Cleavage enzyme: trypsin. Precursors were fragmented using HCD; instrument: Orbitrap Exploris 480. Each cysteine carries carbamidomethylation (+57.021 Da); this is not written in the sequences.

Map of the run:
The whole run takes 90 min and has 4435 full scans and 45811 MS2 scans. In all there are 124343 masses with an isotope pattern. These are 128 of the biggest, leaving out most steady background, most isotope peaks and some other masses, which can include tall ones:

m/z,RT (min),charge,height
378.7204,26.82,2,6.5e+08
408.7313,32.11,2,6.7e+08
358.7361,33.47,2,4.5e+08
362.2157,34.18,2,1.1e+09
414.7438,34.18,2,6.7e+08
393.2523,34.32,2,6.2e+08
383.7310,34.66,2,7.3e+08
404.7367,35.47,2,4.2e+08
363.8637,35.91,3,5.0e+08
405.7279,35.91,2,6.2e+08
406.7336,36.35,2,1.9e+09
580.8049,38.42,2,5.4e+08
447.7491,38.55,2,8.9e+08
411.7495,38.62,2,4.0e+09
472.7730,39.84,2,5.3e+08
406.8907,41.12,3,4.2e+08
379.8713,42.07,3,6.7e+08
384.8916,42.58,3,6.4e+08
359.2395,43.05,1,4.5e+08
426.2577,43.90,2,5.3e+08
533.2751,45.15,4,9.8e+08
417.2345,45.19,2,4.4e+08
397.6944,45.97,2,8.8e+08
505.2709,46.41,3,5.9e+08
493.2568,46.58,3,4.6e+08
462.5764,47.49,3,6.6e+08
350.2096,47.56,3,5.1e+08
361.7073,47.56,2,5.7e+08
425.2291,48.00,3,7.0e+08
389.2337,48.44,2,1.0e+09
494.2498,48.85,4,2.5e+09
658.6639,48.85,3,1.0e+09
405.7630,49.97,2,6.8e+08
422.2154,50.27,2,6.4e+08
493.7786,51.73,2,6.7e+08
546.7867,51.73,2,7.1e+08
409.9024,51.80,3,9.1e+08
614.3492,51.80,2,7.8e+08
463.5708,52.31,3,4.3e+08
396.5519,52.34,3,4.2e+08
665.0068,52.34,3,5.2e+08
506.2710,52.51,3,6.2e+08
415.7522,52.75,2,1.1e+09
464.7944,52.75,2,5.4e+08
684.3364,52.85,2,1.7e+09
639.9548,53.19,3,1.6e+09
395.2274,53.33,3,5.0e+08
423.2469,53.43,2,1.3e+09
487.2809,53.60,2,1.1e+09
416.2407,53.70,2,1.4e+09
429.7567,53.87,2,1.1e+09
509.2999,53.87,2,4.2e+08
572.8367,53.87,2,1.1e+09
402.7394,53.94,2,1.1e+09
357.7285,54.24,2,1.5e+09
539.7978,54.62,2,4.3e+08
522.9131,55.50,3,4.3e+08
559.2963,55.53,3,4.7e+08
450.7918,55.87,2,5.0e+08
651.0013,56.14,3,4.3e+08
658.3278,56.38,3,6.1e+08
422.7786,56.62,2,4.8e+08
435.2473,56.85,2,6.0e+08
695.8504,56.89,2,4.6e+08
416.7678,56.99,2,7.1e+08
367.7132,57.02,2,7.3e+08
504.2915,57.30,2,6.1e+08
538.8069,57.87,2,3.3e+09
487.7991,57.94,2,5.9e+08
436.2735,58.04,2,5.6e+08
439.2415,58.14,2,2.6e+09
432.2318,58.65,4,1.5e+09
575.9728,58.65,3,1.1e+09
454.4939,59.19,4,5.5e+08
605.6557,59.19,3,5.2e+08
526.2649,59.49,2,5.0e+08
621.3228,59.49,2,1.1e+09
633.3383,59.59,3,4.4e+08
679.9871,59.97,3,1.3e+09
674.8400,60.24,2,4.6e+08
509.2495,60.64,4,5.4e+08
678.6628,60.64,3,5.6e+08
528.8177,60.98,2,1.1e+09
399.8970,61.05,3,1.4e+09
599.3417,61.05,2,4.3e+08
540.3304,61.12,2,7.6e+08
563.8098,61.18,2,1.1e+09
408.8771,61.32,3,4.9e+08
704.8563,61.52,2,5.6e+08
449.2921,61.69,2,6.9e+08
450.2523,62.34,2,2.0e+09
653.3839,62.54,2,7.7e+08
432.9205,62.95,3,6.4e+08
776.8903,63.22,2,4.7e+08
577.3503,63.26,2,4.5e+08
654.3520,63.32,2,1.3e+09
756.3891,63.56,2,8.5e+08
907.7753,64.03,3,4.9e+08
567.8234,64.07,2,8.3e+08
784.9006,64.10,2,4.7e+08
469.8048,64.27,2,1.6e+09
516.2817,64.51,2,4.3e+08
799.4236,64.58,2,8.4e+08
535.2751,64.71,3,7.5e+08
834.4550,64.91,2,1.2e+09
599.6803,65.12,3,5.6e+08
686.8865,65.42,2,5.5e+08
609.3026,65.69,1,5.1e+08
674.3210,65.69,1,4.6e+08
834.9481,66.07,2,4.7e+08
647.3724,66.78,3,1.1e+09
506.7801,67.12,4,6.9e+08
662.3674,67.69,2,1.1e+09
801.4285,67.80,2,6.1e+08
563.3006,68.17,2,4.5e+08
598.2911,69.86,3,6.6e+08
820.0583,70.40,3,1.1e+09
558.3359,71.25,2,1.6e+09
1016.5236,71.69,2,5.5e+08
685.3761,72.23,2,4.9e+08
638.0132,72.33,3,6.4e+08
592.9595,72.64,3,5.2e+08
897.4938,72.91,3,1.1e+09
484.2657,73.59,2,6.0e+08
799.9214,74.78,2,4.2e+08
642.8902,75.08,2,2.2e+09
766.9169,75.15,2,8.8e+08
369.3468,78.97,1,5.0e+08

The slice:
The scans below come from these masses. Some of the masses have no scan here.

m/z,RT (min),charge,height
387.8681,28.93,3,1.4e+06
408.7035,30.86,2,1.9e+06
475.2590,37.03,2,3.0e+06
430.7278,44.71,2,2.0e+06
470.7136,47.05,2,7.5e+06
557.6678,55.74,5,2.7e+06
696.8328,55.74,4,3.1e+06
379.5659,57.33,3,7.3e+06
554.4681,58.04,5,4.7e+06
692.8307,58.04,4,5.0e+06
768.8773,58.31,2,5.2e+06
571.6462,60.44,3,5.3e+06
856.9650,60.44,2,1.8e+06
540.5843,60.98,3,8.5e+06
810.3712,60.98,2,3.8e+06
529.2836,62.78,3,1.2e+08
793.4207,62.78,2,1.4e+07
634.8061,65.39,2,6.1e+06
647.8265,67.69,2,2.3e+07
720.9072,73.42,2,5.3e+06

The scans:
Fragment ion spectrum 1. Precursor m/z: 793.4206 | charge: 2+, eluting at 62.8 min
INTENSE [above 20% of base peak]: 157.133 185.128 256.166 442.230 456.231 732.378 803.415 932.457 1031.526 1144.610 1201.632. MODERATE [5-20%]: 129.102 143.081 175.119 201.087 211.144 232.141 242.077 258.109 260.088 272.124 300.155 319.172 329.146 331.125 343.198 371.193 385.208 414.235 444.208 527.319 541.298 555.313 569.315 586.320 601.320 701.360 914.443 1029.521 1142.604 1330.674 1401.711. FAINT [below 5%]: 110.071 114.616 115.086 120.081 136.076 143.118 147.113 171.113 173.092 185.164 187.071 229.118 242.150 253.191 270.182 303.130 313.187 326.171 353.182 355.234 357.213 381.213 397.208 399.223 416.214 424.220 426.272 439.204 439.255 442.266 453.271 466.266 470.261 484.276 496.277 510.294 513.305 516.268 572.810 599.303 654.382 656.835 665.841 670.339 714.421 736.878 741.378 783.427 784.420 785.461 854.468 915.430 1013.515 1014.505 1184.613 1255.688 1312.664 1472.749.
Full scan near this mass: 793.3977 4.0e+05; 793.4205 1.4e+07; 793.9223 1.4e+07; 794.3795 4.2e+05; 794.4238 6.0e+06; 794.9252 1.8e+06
Rank 1: IAAEGLVEAYIHSGR
Conf.: 99%
What each peak is:
immonium H 110.07
internal AA-CO 115.09
immonium Y 136.08
internal AA 143.08
internal GL-CO 143.12
a2 157.13
internal GL 171.11
internal AE-CO 173.09
y1 175.12
b2 185.13
internal EG 187.07
internal AE 201.09
internal VE 229.12
y2 232.14
b3 256.17
internal AEG 258.11
internal GLV 270.18
internal AAE 272.12
internal EGL 300.16
y3 319.17
internal AAEG 329.15
a4 357.21
internal AEGL 371.19
b4 385.21
internal EGLV 399.22
a5 414.24
b5-H2O 424.22
y4-NH3 439.20
b5 442.23
y4 456.23
y9^2 516.27
a6 527.32
b6 555.31
y5 569.32
y10^2 572.81
y11^2 601.32
b7 654.38
y12-H2O^2 656.84
y12^2 665.84
y13^2 701.36
y6 732.38
y14^2 736.88
b8 783.43
precursor-H2O^2 784.42
y7 803.42
b9 854.47
y8-H2O 914.44
y8-NH3 915.43
y8 932.46
y9-H2O 1013.52
y9-NH3 1014.51
y9 1031.53
y10 1144.61
y11-NH3 1184.61
y11 1201.63
y12-H2O 1312.66
y12 1330.67
y13 1401.71
y14 1472.75

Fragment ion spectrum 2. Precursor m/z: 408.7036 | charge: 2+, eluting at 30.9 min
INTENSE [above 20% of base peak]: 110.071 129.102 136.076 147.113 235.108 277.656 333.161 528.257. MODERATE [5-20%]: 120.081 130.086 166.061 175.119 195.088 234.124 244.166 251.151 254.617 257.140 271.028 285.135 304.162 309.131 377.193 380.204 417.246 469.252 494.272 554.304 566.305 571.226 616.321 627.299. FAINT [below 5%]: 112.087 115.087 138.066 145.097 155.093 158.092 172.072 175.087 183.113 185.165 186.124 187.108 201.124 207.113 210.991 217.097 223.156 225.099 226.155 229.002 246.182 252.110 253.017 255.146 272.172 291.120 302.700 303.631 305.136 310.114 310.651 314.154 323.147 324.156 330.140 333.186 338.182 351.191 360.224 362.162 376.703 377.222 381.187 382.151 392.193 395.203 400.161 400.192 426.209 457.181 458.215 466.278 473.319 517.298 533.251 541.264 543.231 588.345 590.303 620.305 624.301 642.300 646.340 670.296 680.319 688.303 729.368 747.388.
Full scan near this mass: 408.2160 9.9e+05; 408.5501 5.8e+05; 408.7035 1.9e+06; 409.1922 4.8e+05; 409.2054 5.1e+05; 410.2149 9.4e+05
Rank 1: DFHGNVK
Conf.: 99%
What each peak is:
immonium H 110.07
immonium F 120.08
y1-H2O 129.10
y1-NH3 130.09
y1 147.11
a2 235.11
y2 246.18
y5^2 277.66
internal HGN 309.13
y6^2 351.19
y3 360.22
b3-H2O 382.15
b3 400.16
precursor-NH3^2 400.19
y4 417.25
b4 457.18
a5 543.23
y5 554.30
b5 571.23
a6 642.30
b6 670.30

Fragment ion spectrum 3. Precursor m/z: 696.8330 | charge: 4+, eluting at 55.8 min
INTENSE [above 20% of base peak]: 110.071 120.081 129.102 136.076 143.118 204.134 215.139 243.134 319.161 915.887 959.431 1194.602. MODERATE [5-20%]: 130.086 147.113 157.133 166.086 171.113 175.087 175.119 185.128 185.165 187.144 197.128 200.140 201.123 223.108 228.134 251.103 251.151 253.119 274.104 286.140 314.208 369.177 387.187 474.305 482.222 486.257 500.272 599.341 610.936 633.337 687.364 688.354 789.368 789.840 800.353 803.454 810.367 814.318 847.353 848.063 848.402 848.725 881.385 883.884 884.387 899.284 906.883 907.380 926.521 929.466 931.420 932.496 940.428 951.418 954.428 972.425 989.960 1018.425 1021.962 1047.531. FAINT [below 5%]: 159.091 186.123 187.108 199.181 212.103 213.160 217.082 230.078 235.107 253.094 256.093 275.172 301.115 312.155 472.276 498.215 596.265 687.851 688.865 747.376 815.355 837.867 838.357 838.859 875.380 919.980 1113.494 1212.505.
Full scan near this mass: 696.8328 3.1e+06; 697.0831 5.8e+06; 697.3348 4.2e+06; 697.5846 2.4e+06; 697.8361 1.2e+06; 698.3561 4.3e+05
Rank 1: IEIGDTLVIHDTGAHGHAM[Oxidation]GFNYN[Deamidated]GK
Conf.: 99%
What each peak is:
immonium H 110.07
immonium F 120.08
y1-H2O 129.10
y1-NH3 130.09
immonium Y 136.08
internal IG-CO 143.12
y1 147.11
internal IG 171.11
internal LV-CO 185.17
y2-H2O 186.12
y2-NH3 187.11
y2 204.13
internal LV 213.16
a2 215.14
internal DT 217.08
b2 243.13
internal IH 251.15
internal HD 253.09
internal GDT-H2O 256.09
internal GDT 274.10
internal IGD 286.14
internal TLV 314.21
y3 319.16
internal IGDT 387.19
y4 482.22
y5 596.27
y15^2 789.84
y7 800.35
y23^3 810.37
y16-CH4SO^2 815.36
y16-H2O^2 838.36
y16-H2O^2 M+1 838.86
y16^2 847.35
y24^3 848.06
y24^3 M+1 848.40
y17-CH4SO^2 883.88
y17-CH4SO^2 M+1 884.39
y17-H2O^2 906.88
y17-NH3^2 907.38
y17^2 915.89
y18-CH4SO^2 940.43
y9-CH4SO 954.43
y18^2 972.43
y19-CH4SO^2 989.96
y9 1018.43
y19^2 1021.96
y11 1212.51

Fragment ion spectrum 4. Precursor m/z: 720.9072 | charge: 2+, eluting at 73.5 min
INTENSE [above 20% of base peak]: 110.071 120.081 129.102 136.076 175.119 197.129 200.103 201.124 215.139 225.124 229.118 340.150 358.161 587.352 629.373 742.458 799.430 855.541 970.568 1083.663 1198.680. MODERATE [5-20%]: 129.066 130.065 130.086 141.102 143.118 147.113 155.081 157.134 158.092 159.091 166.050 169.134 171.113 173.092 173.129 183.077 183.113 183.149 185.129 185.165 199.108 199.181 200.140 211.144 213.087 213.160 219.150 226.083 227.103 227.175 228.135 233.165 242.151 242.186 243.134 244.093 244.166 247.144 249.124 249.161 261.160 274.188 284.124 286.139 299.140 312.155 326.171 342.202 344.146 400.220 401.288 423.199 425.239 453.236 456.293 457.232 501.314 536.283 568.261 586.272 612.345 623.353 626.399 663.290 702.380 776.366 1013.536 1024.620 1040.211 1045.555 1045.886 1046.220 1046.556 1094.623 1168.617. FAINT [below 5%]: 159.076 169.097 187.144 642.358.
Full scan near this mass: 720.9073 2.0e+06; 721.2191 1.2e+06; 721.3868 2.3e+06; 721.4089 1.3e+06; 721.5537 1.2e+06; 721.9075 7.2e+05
Rank 1: ELDIDLIQNIVR
Conf.: 99%
What each peak is:
y1-NH3 158.09
y1 175.12
a2 215.14
b2-H2O 225.12
b2 243.13
y2 274.19
b3-H2O 340.15
internal LDI 342.20
internal DID 344.15
b3 358.16
b4-H2O 453.24
internal LDID 457.23
y4 501.31
b5-H2O 568.26
b5 586.27
y5-NH3 612.35
y5 629.37
y6 742.46
y7 855.54
y8 970.57
y10 1198.68

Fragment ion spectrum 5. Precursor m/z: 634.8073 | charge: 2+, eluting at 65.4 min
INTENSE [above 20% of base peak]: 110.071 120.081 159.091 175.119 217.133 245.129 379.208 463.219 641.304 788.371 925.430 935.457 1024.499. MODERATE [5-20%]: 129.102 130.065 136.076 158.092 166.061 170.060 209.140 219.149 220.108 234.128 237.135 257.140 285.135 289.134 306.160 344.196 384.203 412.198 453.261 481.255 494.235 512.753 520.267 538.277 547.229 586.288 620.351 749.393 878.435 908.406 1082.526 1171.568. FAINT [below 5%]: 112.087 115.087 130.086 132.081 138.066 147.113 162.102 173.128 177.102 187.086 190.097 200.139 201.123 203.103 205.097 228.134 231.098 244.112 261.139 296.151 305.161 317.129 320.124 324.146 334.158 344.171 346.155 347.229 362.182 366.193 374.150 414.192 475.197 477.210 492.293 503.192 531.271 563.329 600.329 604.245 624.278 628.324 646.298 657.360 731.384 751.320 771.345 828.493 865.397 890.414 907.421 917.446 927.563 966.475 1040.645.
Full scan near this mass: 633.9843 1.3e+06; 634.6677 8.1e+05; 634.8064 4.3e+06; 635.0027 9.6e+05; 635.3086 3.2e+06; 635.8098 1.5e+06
Rank 1: WFGEEGAGFLR
Conf.: 99%
What each peak is:
immonium R-NH3 112.09
immonium F 120.08
y1-NH3 158.09
immonium W 159.09
y1 175.12
a2 306.16
b2 334.16
y7-H2O^2 366.19
y4 492.29
y5 563.33
y6 620.35
y7-H2O 731.38
y7 749.39
y8 878.44
y9-H2O 917.45
y9 935.46
y10 1082.53

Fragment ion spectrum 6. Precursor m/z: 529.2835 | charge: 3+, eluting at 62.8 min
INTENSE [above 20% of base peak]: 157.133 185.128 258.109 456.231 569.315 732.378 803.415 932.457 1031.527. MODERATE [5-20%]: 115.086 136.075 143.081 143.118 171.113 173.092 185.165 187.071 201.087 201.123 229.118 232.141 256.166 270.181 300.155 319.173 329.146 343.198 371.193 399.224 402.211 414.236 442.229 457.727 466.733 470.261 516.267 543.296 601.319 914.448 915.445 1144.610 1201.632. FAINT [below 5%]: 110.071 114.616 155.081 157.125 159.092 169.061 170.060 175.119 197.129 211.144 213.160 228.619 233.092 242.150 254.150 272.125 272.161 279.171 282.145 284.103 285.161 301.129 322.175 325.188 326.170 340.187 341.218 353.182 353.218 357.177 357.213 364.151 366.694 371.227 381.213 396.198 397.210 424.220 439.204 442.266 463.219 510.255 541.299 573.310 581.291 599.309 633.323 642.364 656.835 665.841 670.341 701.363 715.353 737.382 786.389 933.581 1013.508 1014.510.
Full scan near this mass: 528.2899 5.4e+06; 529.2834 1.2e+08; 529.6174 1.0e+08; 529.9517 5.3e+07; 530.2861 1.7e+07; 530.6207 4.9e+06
Same neutral mass as scan 1, in a different charge state and at about the same time. Shared peaks include scan 1's y8, y9, y9^2, y10, y11, y11^2, y12^2 and y13^2.
Rank 1: IAAEGLVEAYIHSGR
Conf.: 99%
What each peak is:
immonium H 110.07
internal AA-CO 115.09
immonium Y 136.08
internal AA 143.08
internal GL-CO 143.12
a2 157.13
internal EG-H2O 169.06
internal GL 171.11
internal AE-CO 173.09
y1 175.12
b2 185.13
internal LV-CO 185.17
internal EG 187.07
internal AE 201.09
internal VE-CO 201.12
internal LV 213.16
y4^2 228.62
internal VE 229.12
y2 232.14
b3 256.17
internal AEG 258.11
internal GLV 270.18
internal AAE 272.13
internal EGL-H2O 282.15
y5^2 285.16
internal EGL 300.16
y3 319.17
internal AAEG 329.15
internal EAY 364.15
y6^2 366.69
internal AEGL 371.19
internal EGLV 399.22
y7^2 402.21
a5 414.24
b5-H2O 424.22
y4-NH3 439.20
b5 442.23
y4 456.23
y8-H2O^2 457.73
internal VEAY 463.22
y8^2 466.73
y9^2 516.27
y5 569.32
y11^2 601.32
y12-H2O^2 656.84
y12^2 665.84
y13^2 701.36
y6-NH3 715.35
y6 732.38
y7-NH3 786.39
y7 803.42
y8-H2O 914.45
y8-H2O M+1 915.45
y8 932.46
y9-H2O 1013.51
y9-NH3 1014.51
y9 1031.53
y10 1144.61
y11 1201.63

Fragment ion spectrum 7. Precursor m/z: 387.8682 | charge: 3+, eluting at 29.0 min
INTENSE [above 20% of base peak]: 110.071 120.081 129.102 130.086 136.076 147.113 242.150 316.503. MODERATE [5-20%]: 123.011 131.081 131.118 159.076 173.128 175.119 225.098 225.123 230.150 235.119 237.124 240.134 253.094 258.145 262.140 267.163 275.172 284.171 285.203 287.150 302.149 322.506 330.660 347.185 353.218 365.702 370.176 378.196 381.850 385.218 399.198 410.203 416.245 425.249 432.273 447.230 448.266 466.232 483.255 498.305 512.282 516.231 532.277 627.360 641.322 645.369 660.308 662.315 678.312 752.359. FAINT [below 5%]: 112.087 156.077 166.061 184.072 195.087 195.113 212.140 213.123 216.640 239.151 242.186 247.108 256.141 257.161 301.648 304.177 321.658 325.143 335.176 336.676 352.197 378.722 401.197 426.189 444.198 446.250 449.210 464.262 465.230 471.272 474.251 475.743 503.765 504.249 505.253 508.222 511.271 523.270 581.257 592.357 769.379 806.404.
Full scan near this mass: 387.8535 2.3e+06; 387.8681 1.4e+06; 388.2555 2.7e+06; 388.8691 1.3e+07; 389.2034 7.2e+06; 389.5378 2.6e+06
Rank 1: KTYQELHDK
Conf.: 99%
What each peak is:
immonium H 110.07
y1-H2O 129.10
y1-NH3 130.09
immonium Y 136.08
y1 147.11
b2-H2O 212.14
b2-NH3 213.12
b2 230.15
y2 262.14
y3 399.20
b4-NH3 504.25
y4 512.28
y5 641.32
y6-NH3 752.36
y6 769.38

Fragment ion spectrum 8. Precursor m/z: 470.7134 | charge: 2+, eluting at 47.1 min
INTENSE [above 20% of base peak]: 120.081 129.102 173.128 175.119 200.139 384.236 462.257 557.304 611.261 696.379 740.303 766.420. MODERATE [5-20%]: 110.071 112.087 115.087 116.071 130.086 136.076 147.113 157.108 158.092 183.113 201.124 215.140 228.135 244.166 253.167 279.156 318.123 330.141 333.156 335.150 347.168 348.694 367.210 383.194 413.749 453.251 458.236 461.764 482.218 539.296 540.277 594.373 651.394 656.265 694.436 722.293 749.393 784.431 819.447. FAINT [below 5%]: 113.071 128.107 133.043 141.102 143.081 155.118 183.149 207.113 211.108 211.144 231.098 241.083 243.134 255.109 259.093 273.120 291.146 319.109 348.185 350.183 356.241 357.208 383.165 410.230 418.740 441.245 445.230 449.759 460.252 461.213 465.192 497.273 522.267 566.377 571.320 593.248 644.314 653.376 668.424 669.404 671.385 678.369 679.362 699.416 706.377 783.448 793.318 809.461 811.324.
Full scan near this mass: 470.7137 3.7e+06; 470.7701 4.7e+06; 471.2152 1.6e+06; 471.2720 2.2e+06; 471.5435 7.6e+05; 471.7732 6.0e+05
Rank 1: SLEEFCR
Conf.: 98%
What each peak is:
immonium R-NH3 112.09
immonium F 120.08
immonium C(cam) 133.04
y1-H2O 157.11
y1-NH3 158.09
a2 173.13
y1 175.12
b2-H2O 183.11
b2 201.12
y2-NH3 318.12
y2 335.15
y3-NH3 465.19
y3 482.22
y4-H2O 593.25
y4 611.26
y5-H2O 722.29
y5 740.30
Looks chimeric with: NLRPLGDR [z=2] - b2 228.14, y3 347.17, b3 384.24, y4 460.25, y5 557.30, b5 594.37, b6 651.39, b7 766.42

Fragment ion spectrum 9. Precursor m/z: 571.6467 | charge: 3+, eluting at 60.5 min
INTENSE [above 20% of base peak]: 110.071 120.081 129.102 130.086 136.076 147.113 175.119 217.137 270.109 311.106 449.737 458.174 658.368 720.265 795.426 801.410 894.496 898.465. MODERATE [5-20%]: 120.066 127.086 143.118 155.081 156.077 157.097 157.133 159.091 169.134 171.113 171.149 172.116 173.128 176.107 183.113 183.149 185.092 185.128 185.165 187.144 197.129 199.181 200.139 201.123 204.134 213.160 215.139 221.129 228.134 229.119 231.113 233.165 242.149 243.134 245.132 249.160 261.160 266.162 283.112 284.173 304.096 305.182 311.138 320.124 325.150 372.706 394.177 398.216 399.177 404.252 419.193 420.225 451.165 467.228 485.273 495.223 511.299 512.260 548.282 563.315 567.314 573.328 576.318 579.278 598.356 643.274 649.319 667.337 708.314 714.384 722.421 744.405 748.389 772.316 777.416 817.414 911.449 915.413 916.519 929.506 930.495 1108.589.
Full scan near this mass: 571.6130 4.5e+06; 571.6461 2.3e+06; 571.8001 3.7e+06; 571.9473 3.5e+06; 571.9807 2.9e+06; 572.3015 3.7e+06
Rank 1: KLENILEEPVQSWK
Conf.: 90%
What each peak is:
y1-H2O 129.10
y1-NH3 130.09
y1 147.11
immonium W 159.09
y6^2 372.71
y3 420.23
b4 485.27
y4 548.28
b5 598.36
y6 744.41

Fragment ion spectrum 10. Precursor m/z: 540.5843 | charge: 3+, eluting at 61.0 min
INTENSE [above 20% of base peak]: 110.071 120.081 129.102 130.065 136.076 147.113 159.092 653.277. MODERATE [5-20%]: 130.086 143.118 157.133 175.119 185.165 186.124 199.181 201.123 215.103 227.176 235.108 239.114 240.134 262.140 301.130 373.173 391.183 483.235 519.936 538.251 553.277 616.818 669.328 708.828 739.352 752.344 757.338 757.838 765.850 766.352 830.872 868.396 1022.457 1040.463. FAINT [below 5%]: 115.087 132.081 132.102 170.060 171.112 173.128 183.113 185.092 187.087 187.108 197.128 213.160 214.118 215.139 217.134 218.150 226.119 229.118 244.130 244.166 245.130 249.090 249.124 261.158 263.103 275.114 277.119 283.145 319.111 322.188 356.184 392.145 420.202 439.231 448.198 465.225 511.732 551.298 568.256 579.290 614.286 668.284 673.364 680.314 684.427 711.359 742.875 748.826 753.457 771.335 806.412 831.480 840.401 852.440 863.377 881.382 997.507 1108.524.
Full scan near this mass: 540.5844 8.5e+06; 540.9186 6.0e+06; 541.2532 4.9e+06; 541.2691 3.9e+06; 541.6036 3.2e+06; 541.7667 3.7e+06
Rank 1: KYFGGWEVDFEDK
Conf.: 99%
What each peak is:
immonium F 120.08
y1-H2O 129.10
y1-NH3 130.09
immonium Y 136.08
y1 147.11
immonium W 159.09
y3-H2O^2 187.09
internal VD-CO 187.11
internal EV-CO 201.12
internal VD 215.10
internal EV 229.12
internal DF-CO 235.11
y2-H2O 244.13
internal FE-CO 249.12
y2 262.14
internal DF 263.10
internal FE 277.12
internal GGW 301.13
y3-H2O 373.17
y3 391.18
internal DFE 392.15
b3 439.23
internal FGGW 448.20
y4 538.25
b5 553.28
y5 653.28
a6 711.36
b6 739.35
y6 752.34
a7 840.40
y7-H2O 863.38
b7 868.40
y7 881.38

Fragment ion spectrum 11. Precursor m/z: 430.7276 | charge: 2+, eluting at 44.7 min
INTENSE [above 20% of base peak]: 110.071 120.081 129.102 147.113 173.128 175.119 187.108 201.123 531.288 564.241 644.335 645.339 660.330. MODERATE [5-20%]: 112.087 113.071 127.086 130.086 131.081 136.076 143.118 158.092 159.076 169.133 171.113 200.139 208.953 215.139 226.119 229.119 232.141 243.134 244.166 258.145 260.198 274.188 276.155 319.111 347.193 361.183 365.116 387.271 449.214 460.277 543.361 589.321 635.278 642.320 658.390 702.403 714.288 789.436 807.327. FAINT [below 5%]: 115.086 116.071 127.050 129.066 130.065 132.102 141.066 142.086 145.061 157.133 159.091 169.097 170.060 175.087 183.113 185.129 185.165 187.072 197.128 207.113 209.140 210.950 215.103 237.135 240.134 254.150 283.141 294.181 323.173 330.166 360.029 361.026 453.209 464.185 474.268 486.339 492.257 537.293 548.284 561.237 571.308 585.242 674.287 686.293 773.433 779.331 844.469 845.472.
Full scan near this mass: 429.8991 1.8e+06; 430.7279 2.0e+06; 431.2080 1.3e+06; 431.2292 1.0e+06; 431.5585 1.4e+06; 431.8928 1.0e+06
Rank 1: SLEGLEGR
Conf.: 99%
What each peak is:
immonium R-NH3 112.09
y1-NH3 158.09
a2 173.13
y1 175.12
b2-H2O 183.11
b2 201.12
y2 232.14
b3 330.17
y3 361.18
y4 474.27
y5 531.29
y6-H2O 642.32
y6 660.33

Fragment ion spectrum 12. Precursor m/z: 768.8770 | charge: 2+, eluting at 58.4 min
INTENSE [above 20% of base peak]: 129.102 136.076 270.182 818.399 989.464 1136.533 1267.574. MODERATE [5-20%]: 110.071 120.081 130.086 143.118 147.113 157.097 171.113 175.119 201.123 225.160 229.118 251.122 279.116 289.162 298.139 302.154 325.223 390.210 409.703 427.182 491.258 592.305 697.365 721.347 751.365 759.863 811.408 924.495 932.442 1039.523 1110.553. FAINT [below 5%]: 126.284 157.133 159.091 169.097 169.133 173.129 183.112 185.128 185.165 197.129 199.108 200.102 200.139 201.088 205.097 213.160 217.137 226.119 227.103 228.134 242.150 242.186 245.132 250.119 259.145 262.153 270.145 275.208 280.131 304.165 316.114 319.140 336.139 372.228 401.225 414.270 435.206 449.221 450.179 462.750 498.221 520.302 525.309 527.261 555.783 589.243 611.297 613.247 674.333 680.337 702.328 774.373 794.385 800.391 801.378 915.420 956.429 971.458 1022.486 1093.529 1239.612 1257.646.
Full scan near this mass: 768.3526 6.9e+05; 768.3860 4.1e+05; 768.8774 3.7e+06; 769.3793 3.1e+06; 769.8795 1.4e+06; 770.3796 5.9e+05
Rank 1: VGIMFGNPETTTGGR
Conf.: 99%
What each peak is:
immonium F 120.08
a2 129.10
internal GI-CO 143.12
b2 157.10
internal GI 171.11
y1 175.12
internal PE-CO 199.11
internal FG 205.10
internal IM-CO 217.14
internal PE 227.10
a3 242.19
internal IM 245.13
internal MF-CO 251.12
b3 270.18
internal MF 279.12
y3 289.16
internal GIM 302.15
internal FGN 319.14
internal MFG 336.14
y4 390.21
b4 401.23
y8^2 409.70
internal GIMF 449.22
internal MFGN 450.18
y5 491.26
y6 592.31
b7-NH3 702.33
y7 721.35
y8-H2O 800.39
y8-NH3 801.38
y8 818.40
y9-NH3 915.42
y9 932.44
y10-H2O 971.46
y10 989.46
y11 1136.53
y12 1267.57

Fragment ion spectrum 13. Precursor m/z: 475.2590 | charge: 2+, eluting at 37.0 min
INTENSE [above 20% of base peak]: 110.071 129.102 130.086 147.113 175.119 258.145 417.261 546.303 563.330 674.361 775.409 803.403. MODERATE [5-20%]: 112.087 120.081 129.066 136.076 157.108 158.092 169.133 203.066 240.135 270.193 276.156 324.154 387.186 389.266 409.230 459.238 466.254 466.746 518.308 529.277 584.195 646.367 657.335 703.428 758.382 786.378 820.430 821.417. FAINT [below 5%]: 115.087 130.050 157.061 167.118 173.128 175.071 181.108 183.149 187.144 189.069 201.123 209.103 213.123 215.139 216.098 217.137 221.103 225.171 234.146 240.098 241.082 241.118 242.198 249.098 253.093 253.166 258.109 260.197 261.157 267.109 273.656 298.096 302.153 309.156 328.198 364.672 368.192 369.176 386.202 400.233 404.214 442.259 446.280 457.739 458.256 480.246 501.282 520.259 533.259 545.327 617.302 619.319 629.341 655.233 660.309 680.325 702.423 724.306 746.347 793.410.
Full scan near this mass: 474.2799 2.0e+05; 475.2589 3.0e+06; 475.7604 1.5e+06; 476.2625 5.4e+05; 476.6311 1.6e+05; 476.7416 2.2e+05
Rank 1: RLFEQEK
Conf.: 99%
What each peak is:
immonium R-NH3 112.09
immonium F 120.08
y1-H2O 129.10
y1-NH3 130.09
y1 147.11
internal EQ-H2O 240.10
a2 242.20
b2-NH3 253.17
internal EQ 258.11
y2-H2O 258.15
internal LF 261.16
b2 270.19
b4^2 273.66
y2 276.16
y3-H2O 386.20
y3-NH3 387.19
a3 389.27
b3-NH3 400.23
y3 404.21
b3 417.26
precursor-H2O^2 466.25
precursor-NH3^2 466.75
a4 518.31
b4-NH3 529.28
y4 533.26
b4 546.30
a5 646.37
b5-NH3 657.34
b5 674.36
y5 680.33
a6 775.41
b6-NH3 786.38
y6 793.41
b6 803.40

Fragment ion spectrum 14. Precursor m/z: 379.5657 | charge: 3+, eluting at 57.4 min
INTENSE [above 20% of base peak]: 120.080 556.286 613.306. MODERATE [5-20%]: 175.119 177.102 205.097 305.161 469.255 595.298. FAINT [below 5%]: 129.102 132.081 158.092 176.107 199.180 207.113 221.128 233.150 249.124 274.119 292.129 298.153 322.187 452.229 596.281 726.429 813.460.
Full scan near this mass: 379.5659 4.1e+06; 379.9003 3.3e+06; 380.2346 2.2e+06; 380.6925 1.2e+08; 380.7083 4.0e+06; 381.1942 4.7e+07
Rank 1: IIPSLFYKR
Conf.: 90%
What each peak is:
immonium F 120.08
y1-NH3 158.09
y1 175.12
a2 199.18
y5 726.43
y6 813.46

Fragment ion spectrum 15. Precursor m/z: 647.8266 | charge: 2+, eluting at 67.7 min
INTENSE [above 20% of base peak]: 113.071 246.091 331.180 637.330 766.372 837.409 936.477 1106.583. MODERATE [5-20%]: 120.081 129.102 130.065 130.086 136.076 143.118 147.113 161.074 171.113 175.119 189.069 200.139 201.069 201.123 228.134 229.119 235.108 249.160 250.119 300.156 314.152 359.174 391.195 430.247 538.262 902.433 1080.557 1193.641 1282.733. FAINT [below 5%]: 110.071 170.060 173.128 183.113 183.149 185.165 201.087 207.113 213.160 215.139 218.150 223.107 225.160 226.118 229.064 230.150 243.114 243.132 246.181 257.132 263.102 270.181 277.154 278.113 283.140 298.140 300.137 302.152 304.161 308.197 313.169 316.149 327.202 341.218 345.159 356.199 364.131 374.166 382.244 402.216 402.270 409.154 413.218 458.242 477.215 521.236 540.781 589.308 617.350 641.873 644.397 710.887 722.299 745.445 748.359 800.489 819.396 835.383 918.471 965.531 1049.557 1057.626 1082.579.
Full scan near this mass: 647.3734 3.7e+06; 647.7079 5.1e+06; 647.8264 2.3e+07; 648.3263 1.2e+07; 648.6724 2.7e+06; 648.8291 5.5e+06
Rank 1: GMGLVAEVFSER
Conf.: 99%
What each peak is:
immonium F 120.08
internal GL-CO 143.12
a2 161.07
internal GL 171.11
y1 175.12
internal LV-CO 185.17
b2 189.07
internal AE 201.09
internal FS-CO 207.11
internal LV 213.16
internal FS 235.11
b3 246.09
internal GLV 270.18
internal VAE 300.16
internal MGL 302.15
y2 304.16
a4 331.18
internal GLVA 341.22
b4 359.17
y3-NH3 374.17
y3 391.20
a5 430.25
b5 458.24
y4-NH3 521.24
y4 538.26
y5 637.33
y6-H2O 748.36
y6 766.37
y7-H2O 819.40
y7 837.41
y8-H2O 918.47
y8 936.48
y9 1049.56
y10 1106.58
Looks chimeric with: LDSLTKPQGSLGVLEALAK [z=3] - y1 147.11, y2 218.15, b2 229.12, b3 316.15, y4 402.27, y6 644.40, y8 800.49, y11 1057.63, y13 1282.73

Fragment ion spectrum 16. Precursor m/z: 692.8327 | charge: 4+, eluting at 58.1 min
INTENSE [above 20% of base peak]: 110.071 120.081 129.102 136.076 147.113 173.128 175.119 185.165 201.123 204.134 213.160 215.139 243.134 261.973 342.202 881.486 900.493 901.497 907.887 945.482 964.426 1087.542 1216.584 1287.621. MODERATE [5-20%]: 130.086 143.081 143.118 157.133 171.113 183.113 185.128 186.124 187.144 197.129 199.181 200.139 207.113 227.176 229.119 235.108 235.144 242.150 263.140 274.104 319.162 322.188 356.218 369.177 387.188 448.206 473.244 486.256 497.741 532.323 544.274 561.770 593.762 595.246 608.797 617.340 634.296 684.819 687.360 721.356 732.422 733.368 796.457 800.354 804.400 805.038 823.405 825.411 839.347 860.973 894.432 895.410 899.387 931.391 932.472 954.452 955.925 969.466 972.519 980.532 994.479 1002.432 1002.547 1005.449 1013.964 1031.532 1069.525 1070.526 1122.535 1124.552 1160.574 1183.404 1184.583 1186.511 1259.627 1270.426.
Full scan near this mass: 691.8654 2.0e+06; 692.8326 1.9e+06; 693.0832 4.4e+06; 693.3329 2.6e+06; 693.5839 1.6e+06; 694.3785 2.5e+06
Compared with scan 3, this peptide measures about 16.00 Da lighter. The peaks in common include that scan's b2, y1, y2, y3 and y7. Moved by the same mass, divided by the ion's charge: that scan's y9 to 1002.43, y17^2 to 907.89, y18^2 to 964.43, y19^2 to 1013.96, y23^3 to 805.04.
Rank 1: IEIGDTLVIHDTGAHGHAMGFNYN[Deamidated]GK
Conf.: 98%
What each peak is:
immonium H 110.07
immonium F 120.08
y1-H2O 129.10
y1-NH3 130.09
immonium Y 136.08
y1 147.11
y2-H2O 186.12
y2 204.13
a2 215.14
b2 243.13
internal GDT 274.10
y3 319.16
b3 356.22
internal IGDT 387.19
y7 800.35
y23^3 805.04
y17^2 907.89
y8 931.39
y18^2 964.43
y9 1002.43
y19-NH3^2 1005.45
y19^2 1013.96
b23-H2O^2 1216.58

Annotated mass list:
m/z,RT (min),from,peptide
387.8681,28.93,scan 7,KTYQELHDK
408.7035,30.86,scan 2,DFHGNVK
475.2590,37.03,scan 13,RLFEQEK
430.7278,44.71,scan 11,SLEGLEGR
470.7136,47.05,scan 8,SLEEFCR
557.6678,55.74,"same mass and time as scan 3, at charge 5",IEIGDTLVIHDTGAHGHAM[Oxidation]GFNYN[Deamidated]GK
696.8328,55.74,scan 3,IEIGDTLVIHDTGAHGHAM[Oxidation]GFNYN[Deamidated]GK
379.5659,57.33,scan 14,IIPSLFYKR
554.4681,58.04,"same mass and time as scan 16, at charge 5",IEIGDTLVIHDTGAHGHAMGFNYN[Deamidated]GK
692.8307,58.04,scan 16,IEIGDTLVIHDTGAHGHAMGFNYN[Deamidated]GK
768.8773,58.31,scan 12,VGIMFGNPETTTGGR
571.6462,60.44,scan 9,KLENILEEPVQSWK
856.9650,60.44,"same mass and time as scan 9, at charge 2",KLENILEEPVQSWK
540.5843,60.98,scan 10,KYFGGWEVDFEDK
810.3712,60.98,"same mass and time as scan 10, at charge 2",KYFGGWEVDFEDK
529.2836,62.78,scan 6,IAAEGLVEAYIHSGR
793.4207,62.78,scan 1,IAAEGLVEAYIHSGR
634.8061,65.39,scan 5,WFGEEGAGFLR
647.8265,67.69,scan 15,GMGLVAEVFSER
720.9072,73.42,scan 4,ELDIDLIQNIVR